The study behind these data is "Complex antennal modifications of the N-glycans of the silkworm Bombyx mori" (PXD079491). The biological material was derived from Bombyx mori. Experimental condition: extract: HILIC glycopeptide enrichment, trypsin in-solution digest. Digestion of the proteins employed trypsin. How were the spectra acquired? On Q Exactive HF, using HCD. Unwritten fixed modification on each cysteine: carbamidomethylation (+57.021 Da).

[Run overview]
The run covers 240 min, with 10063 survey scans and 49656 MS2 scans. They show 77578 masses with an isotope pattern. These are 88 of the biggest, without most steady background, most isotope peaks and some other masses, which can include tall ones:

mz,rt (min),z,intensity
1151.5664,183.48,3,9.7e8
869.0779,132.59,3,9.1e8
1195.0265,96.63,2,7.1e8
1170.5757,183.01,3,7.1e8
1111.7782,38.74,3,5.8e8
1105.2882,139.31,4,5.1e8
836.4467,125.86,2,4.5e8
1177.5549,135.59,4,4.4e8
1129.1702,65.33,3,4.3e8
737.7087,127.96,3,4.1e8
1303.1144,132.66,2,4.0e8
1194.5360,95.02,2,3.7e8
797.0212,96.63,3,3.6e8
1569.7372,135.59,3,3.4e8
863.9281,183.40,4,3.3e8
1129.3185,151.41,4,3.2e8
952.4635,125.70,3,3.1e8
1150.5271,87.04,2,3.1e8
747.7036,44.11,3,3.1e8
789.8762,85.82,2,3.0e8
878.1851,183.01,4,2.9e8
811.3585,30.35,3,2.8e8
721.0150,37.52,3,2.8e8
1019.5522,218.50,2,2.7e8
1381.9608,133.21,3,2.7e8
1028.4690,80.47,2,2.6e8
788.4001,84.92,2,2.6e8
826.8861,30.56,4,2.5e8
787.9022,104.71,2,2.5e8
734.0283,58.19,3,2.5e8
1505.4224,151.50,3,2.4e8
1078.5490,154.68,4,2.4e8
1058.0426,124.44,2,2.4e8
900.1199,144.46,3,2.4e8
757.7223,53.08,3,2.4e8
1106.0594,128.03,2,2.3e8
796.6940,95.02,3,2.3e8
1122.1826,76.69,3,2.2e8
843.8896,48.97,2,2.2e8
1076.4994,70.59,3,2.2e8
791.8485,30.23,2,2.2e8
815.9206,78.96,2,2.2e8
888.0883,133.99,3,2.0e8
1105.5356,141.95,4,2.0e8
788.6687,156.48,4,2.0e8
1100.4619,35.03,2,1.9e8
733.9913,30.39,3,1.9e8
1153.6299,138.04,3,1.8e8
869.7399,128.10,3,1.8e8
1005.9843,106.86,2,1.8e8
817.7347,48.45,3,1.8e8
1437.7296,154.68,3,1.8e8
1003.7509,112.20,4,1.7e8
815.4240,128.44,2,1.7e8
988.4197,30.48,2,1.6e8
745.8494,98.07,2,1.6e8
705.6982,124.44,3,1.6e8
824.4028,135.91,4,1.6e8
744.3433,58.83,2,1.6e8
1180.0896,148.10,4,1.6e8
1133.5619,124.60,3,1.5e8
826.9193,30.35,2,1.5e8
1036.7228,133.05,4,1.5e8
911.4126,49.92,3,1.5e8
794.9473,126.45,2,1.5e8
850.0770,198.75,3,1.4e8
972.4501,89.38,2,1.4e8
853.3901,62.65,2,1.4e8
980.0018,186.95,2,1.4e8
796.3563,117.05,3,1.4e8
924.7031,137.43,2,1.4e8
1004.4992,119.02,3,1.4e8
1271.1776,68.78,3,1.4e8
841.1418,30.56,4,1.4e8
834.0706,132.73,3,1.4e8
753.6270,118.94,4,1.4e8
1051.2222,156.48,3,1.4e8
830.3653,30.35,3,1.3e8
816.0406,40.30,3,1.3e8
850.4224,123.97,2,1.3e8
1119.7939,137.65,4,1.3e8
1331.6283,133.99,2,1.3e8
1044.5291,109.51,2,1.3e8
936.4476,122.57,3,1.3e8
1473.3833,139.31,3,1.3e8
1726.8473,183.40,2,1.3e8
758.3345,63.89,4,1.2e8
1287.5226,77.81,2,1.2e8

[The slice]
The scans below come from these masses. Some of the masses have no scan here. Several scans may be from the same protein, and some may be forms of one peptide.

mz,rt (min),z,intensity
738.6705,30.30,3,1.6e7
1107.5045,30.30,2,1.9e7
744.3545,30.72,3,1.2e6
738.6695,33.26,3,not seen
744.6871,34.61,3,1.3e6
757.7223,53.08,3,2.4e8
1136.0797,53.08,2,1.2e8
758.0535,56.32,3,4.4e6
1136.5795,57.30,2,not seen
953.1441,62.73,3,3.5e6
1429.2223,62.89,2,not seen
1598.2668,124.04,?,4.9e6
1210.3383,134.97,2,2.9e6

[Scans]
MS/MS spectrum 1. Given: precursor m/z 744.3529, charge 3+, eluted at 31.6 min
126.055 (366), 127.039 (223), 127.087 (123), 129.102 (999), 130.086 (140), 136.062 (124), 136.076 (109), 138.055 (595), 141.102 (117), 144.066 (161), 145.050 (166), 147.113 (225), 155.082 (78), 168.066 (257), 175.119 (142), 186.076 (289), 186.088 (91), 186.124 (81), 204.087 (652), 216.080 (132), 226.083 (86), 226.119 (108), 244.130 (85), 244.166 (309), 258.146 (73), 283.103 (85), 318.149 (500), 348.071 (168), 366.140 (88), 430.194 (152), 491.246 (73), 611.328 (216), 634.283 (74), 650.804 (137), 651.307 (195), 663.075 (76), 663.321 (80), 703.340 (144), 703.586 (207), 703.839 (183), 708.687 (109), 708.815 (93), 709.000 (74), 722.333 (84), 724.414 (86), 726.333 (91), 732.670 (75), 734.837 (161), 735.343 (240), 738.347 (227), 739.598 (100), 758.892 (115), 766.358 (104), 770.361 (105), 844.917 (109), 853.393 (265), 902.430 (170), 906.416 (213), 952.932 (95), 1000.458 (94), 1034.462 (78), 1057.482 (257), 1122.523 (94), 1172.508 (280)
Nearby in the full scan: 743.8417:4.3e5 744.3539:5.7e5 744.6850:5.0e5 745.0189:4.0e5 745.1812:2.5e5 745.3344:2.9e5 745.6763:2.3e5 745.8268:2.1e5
Sequence: QNGQDGDASATTSNQQQGAKPK - 0.60
Explained peaks:
- y1-H2O, 129.102
- y2, 244.166
- prec-H2O 3+, 738.347
- y1, 147.113
- y18 2+, 902.430
- y1-NH3, 130.086
- y15 2+, 758.892
- y17 2+, 844.917
- b2-NH3, 226.083
- b3-NH3, 283.103
- b21-NH3 2+, 1034.462

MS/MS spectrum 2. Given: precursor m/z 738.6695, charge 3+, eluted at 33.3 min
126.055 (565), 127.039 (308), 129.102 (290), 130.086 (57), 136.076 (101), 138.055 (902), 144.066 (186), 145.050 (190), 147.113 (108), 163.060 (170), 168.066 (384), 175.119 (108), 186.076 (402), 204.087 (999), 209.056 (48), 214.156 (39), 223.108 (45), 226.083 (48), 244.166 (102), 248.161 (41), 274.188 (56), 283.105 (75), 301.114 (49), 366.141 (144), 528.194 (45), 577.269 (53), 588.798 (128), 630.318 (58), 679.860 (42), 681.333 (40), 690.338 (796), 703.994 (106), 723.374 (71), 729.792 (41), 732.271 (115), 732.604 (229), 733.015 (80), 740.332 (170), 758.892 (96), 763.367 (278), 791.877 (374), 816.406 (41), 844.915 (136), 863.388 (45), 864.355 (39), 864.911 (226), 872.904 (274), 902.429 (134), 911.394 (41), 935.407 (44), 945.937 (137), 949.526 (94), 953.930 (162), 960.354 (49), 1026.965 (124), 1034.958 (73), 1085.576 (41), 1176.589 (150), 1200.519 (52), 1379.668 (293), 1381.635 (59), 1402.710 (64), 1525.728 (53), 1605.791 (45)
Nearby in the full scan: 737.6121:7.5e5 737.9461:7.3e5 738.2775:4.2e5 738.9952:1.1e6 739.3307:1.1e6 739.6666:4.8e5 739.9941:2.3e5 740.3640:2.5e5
Sequence: [Gln->pyro-Glu]-QNGQDGDASATTSNQQQGAKPK - 0.90
Explained peaks:
- y1-H2O, 129.102
- y17 2+, 844.915
- y18 2+, 902.429
- y1, 147.113
- y2, 244.166
- y15 2+, 758.892
- b3, 283.105
- y14 2+, 723.374
- y1-NH3, 130.086
- b2, 226.083
- b2-NH3, 209.056
- y13 2+, 679.860
- y10, 1085.576
- y16 2+, 816.406

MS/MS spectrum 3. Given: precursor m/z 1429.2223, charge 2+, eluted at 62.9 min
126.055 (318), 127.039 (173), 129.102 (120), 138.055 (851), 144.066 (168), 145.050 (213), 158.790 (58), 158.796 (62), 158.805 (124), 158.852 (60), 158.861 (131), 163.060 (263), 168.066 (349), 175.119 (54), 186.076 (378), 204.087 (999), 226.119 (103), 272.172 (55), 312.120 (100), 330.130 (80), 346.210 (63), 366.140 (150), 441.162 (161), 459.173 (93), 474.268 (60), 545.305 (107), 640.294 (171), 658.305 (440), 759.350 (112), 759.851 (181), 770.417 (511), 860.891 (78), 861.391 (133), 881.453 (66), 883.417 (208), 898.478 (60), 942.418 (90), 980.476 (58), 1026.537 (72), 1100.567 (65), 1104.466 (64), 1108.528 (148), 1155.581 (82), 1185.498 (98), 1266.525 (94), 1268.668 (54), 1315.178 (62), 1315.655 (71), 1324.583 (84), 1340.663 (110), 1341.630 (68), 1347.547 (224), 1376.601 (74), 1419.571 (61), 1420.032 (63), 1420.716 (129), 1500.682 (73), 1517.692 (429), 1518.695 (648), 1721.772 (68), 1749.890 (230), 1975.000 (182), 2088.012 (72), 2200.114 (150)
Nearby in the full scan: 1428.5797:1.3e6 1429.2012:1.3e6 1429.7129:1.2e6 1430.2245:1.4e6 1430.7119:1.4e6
Sequence: [Acetyl]-ADTEKAPQPQPQQQLEQQPQAQQAK - 0.99
Explained peaks:
- y7, 770.417
- b6, 658.305
- y15, 1749.890
- b8, 883.417
- y17, 1975.000
- b6-H2O, 640.294
- b4-H2O, 441.162
- y19, 2200.114
- b10, 1108.528
- y1-H2O, 129.102
- y5, 545.305
- b3-H2O, 312.120
- b4, 459.173
- y10, 1155.581
- b3, 330.130
- b18, 2088.012
- y9, 1026.537
- y8-NH3, 881.453
- y19 2+, 1100.567
- y3, 346.210
- y23 2+, 1315.178
- y8, 898.478
- y4, 474.268
- b9, 980.476
- y11, 1268.668

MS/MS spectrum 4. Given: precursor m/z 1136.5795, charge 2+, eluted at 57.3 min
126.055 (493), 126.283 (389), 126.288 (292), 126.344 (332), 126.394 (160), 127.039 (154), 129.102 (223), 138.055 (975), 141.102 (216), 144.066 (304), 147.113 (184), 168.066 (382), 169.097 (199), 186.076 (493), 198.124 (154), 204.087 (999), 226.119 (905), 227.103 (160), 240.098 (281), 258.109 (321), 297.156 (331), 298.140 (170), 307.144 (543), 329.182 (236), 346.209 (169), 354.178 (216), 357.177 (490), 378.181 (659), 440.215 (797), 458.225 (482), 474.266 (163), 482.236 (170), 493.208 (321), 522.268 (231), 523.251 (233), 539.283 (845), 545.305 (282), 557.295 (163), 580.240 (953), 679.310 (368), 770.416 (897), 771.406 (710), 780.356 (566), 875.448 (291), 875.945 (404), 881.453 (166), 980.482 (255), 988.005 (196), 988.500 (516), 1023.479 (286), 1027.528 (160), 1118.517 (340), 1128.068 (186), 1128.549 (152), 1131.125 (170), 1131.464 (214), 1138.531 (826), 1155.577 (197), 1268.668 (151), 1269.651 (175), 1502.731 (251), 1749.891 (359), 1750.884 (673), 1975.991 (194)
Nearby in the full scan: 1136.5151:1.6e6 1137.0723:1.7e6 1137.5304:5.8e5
Sequence: APQPQPQQQ[Deamidated]LEQQPQAQQAK - 0.45; APQPQPQQQLEQ[Deamidated]QPQAQQAK - 0.15; APQPQPQQ[Deamidated]QLEQQPQAQQAK - 0.10; APQPQ[Deamidated]PQQQLEQQPQAQQAK - 0.10
Explained peaks, assuming the first:
- y7, 770.416
- y15, 1750.884
- y17 2+, 988.500
- y15 2+, 875.945
- b3, 297.156
- b8, 875.448
- y5, 545.305
- b13, 1502.731
- y3-NH3, 329.182
- b5, 522.268
- y1-H2O, 129.102
- internal QPQ, 354.178
- a2, 141.102
- b2, 169.097
- y10, 1155.577
- y17, 1975.991
- prec-NH3 2+, 1128.068
- y1, 147.113
- internal QPQQ, 482.236
- y3, 346.209
- y8-NH3, 881.453
- y4, 474.266
- y11, 1268.668

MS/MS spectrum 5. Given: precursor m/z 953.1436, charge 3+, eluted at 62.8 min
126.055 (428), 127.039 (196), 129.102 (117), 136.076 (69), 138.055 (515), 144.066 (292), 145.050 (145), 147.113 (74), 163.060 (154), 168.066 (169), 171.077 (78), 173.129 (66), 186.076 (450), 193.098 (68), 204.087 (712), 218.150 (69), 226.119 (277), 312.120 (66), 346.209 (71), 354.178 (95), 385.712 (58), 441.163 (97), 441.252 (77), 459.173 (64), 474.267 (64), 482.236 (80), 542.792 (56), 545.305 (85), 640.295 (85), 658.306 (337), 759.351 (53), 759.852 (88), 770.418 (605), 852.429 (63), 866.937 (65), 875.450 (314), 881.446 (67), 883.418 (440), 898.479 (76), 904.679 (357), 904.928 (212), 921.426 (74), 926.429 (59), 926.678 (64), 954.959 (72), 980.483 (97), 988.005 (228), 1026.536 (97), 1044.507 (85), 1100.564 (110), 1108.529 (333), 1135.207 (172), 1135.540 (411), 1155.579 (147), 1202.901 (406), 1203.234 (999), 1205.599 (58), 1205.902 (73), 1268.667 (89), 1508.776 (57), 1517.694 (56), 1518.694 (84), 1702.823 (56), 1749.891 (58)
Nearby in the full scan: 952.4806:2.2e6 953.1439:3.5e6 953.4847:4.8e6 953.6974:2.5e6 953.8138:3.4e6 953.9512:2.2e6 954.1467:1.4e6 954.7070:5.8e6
Same neutral mass as scan 3, in a different charge state and at about the same time. Shared peaks include scan 3's y5, y7, y8, y9, y10, y11, y15 and y19 2+.
Sequence: [Acetyl]-ADTEKAPQPQPQQQLEQQPQAQQAK - 0.99
Explained peaks:
- y7, 770.418
- b8, 883.418
- b6, 658.306
- b10, 1108.529
- y15 2+, 875.450
- y17 2+, 988.005
- y10, 1155.579
- y1-H2O, 129.102
- y19 2+, 1100.564
- y9, 1026.536
- b4-H2O, 441.163
- internal QPQ, 354.178
- y11, 1268.667
- y5, 545.305
- b18 2+, 1044.507
- b6-H2O, 640.295
- internal QPQQ, 482.236
- y8, 898.479
- y1, 147.113
- y3, 346.209
- y2, 218.150
- y8-NH3, 881.446
- b3-H2O, 312.120
- y15-NH3 2+, 866.937
- y4, 474.267
- b4, 459.173
- y15, 1749.891
- y7 2+, 385.712

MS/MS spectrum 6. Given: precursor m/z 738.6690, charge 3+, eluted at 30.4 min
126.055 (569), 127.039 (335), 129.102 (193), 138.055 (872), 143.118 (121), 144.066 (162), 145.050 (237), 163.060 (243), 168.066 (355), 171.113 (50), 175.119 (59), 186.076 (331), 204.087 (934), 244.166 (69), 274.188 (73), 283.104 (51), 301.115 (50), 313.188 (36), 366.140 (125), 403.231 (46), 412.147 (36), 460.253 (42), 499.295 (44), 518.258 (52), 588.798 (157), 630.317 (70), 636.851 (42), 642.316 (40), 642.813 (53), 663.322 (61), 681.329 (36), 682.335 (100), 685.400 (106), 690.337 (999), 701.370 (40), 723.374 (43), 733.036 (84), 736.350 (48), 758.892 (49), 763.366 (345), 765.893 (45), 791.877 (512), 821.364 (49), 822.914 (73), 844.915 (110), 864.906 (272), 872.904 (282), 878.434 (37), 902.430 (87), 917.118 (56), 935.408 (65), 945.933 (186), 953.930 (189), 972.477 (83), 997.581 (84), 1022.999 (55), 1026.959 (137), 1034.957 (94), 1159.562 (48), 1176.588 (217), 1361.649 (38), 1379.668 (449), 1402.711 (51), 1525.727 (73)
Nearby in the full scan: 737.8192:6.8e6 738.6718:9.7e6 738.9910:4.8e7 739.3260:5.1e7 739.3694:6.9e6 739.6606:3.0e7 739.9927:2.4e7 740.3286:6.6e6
The same precursor as scan 2, but 3 min earlier. Recurring here: that scan's b3, y2, y14 2+, y15 2+, y17 2+ and y18 2+.
Sequence: [Gln->pyro-Glu]-QNGQDGDASATTSNQQQGAKPK - 0.90
Explained peaks:
- y1-H2O, 129.102
- y17 2+, 844.915
- y18 2+, 902.430
- y2, 244.166
- b3, 283.104
- y15 2+, 758.892
- y14 2+, 723.374

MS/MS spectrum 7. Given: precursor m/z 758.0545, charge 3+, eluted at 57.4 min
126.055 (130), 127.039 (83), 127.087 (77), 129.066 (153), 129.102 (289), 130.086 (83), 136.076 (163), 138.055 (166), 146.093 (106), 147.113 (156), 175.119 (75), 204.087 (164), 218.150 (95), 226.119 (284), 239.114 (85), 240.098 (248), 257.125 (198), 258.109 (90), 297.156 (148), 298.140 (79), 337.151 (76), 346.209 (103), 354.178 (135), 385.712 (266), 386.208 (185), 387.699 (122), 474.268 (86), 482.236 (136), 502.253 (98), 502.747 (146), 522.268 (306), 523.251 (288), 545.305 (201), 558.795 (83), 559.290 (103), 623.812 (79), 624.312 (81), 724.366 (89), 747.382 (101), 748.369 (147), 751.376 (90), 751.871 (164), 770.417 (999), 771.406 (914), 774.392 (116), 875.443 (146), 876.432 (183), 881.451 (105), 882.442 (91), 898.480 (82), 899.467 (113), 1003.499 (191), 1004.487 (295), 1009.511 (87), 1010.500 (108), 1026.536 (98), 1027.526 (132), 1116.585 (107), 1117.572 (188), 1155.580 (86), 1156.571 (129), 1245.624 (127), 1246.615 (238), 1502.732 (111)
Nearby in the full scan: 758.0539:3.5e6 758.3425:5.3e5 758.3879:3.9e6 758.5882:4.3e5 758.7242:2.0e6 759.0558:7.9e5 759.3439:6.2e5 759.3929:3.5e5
Sequence: APQPQPQQQLEQQPQAQQAK via the M+1 peak - 0.40; APQPQPQQQLEQQ[Deamidated]PQAQQAK - 0.25; APQPQPQQQLEQQPQ[Deamidated]AQQAK - 0.10; APQPQPQQQLEQ[Deamidated]QPQAQQAK - 0.05
Explained peaks, assuming the first:
- y7, 770.417
- b5, 522.268
- y1-H2O, 129.102
- y7 2+, 385.712
- y5, 545.305
- b9, 1003.499
- y1, 147.113
- b3, 297.156
- b8, 875.443
- internal QPQQ, 482.236
- internal QPQ, 354.178
- b11, 1245.624
- b10, 1116.585
- y8-NH3, 881.451
- y3, 346.209
- b7, 747.382
- y9, 1026.536
- y2, 218.150
- internal PQQQLE, 724.366
- y9-NH3, 1009.511
- y10, 1155.580
- y4, 474.268
- y1-NH3, 130.086
- y8, 898.480
- internal PQAQQA, 624.312

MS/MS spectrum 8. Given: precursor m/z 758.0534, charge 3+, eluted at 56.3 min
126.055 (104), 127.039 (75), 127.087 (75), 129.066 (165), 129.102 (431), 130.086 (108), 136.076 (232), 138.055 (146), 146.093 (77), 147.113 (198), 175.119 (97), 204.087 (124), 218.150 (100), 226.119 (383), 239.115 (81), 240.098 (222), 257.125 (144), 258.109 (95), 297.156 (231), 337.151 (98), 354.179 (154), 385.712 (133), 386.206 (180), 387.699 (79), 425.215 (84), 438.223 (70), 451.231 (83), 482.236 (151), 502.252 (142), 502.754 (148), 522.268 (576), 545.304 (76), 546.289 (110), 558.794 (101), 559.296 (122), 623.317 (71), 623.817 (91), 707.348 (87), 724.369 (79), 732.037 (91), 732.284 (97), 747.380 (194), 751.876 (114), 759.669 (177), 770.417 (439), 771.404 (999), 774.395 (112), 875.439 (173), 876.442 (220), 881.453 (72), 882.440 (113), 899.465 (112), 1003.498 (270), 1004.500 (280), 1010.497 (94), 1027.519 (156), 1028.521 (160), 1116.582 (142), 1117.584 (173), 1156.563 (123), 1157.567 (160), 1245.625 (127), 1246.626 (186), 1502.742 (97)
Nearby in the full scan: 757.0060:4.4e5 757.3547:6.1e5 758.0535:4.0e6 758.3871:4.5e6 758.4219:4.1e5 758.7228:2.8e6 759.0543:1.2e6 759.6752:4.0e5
Sequence: APQPQPQQQLEQQPQAQQ[Deamidated]AK - 0.30; APQPQPQQQLEQQPQAQ[Deamidated]QAK - 0.25; APQPQPQQQLEQQPQ[Deamidated]AQQAK - 0.20; APQPQPQQQLEQQ[Deamidated]PQAQQAK - 0.20
Explained peaks, assuming the first:
- y7, 771.404
- b5, 522.268
- y1-H2O, 129.102
- b9 13C, 1004.500
- b9, 1003.498
- b3, 297.156
- y1, 147.113
- b7, 747.380
- b11 13C, 1246.626
- y7 2+, 386.206
- b8, 875.439
- b10 13C, 1117.584
- y9 13C, 1028.521
- y10 13C, 1157.567
- y9, 1027.519
- internal QPQ, 354.179
- internal QPQQ, 482.236
- b10, 1116.582
- b11, 1245.625
- y10, 1156.563
- y8-NH3, 882.440
- y8, 899.465
- y5, 546.289
- y1-NH3, 130.086
- y2, 218.150
- y9-NH3, 1010.497
- internal PQPQQQ, 707.348
- internal QPQA, 425.215
- internal PQPQ, 451.231
- internal PQQQLE, 724.369

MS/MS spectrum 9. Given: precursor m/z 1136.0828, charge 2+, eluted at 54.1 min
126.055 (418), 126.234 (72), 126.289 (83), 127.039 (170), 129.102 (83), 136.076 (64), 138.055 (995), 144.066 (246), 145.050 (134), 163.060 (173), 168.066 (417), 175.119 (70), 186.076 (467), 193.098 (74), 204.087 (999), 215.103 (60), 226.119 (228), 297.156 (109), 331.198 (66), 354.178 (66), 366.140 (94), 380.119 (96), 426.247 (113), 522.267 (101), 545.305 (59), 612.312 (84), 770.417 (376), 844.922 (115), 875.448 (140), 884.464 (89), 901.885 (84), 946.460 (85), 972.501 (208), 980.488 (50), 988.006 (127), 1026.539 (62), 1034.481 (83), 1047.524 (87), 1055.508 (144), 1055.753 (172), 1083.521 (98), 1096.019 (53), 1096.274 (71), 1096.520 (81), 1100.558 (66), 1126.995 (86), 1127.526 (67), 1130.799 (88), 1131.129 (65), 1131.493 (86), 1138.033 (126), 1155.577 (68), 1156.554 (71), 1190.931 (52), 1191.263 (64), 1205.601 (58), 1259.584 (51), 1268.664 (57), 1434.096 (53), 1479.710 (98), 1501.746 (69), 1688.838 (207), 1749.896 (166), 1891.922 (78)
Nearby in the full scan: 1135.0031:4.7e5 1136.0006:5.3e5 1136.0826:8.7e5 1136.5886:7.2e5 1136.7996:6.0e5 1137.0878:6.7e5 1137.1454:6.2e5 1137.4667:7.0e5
Against scan 5, the neutral mass is about 586.26 Da lighter. Recurring here: scan 5's y5, y7, y9, y10, y11, y15, y17 2+ and y19 2+. Shifted by that mass: scan 5's b8 to 297.156 (b3 here), b10 to 522.267 (b5 here).
Sequence: APQPQPQQQLEQQPQAQQAK - 0.90
Explained peaks:
- y7, 770.417
- y15, 1749.896
- b8, 875.448
- y17 2+, 988.006
- b3, 297.156
- b5, 522.267
- y1-H2O, 129.102
- b13, 1501.746
- y10, 1155.577
- y19 2+, 1100.558
- y9, 1026.539
- y5, 545.305
- y11, 1268.664

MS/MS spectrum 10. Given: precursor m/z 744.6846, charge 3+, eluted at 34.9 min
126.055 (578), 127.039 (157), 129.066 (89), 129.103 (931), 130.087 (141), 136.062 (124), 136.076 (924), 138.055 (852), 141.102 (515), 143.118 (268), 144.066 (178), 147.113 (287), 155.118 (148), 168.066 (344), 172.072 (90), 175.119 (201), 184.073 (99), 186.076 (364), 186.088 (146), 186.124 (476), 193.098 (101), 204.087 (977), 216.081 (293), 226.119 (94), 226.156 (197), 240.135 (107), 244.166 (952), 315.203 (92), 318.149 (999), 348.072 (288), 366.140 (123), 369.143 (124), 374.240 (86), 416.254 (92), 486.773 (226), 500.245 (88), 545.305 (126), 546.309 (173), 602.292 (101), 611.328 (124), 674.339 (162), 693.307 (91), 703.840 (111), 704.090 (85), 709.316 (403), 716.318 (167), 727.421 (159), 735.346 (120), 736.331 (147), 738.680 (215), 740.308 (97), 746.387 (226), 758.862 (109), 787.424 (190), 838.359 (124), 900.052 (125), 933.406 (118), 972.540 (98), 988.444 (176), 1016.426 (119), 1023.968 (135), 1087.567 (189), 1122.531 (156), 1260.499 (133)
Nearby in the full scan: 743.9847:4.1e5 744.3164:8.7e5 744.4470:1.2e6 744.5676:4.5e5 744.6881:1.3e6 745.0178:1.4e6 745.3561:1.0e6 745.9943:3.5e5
Sequence: QN[Deamidated]GQDGDASATTSNQQQGAKPK - 0.40; QNGQDGDASATTSNQQQGAKPK via the M+1 peak - 0.10
Explained peaks, assuming the first:
- y2, 244.166
- y1-H2O, 129.103
- y1, 147.113
- prec-H2O 3+, 738.680
- y2-H2O, 226.156
- y1-NH3, 130.087

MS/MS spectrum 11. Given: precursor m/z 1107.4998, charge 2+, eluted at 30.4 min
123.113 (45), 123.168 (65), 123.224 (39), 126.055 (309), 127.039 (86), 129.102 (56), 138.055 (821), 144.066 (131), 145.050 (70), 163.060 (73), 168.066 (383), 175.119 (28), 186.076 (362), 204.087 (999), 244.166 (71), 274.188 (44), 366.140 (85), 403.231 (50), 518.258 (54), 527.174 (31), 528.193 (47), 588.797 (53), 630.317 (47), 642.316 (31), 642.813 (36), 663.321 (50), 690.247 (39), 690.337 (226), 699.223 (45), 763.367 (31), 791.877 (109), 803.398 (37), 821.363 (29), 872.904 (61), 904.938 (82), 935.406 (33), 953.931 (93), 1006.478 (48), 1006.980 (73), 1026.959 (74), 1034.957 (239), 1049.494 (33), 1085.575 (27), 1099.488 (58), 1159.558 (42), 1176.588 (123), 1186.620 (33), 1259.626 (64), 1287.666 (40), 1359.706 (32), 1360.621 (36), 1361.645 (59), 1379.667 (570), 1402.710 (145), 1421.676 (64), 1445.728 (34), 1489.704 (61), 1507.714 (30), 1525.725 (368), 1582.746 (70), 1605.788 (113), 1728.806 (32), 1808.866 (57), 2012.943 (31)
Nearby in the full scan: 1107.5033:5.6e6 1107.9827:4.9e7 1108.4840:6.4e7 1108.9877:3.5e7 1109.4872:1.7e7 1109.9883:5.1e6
Sequence: [Gln->pyro-Glu]-QNGQDGDASATTSNQQQGAKPK - 0.60
Explained peaks:
- y2, 244.166
- y1-H2O, 129.102
- y12, 1287.666
- y14, 1445.728
- y11, 1186.620
- y10, 1085.575

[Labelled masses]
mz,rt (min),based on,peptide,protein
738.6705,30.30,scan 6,[Gln->pyro-Glu]-QNGQDGDASATTSNQQQGAKPK,a variant or close relative of ybp
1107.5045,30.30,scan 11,[Gln->pyro-Glu]-QNGQDGDASATTSNQQQGAKPK (uncertain),"a variant or close relative of ybp, if the peptide is right"
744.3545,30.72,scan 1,QNGQDGDASATTSNQQQGAKPK (uncertain),"a variant or close relative of ybp, if the peptide is right"
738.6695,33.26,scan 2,[Gln->pyro-Glu]-QNGQDGDASATTSNQQQGAKPK,a variant or close relative of ybp
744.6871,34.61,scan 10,QN[Deamidated]GQDGDASATTSNQQQGAKPK (only a guess),"a variant or close relative of ybp, if the peptide is right"
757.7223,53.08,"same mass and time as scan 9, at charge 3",APQPQPQQQLEQQPQAQQAK,ybp
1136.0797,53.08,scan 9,APQPQPQQQLEQQPQAQQAK,ybp
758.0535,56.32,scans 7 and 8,APQPQPQQQLEQQPQAQQAK via the M+1 peak (only a guess),"ybp, if the peptide is right"
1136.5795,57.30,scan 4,APQPQPQQQ[Deamidated]LEQQPQAQQAK (only a guess),"ybp, if the peptide is right"
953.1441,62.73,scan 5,[Acetyl]-ADTEKAPQPQPQQQLEQQPQAQQAK,ybp
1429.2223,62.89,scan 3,[Acetyl]-ADTEKAPQPQPQQQLEQQPQAQQAK,ybp
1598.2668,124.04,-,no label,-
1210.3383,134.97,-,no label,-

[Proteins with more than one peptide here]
- Scans 2, 3, 5, 6, 8 and 9: 3 peptides of Y-box protein (ybp, A2A246) or of its close relatives. Scans 1, 4, 7, 10 and 11 may belong here too.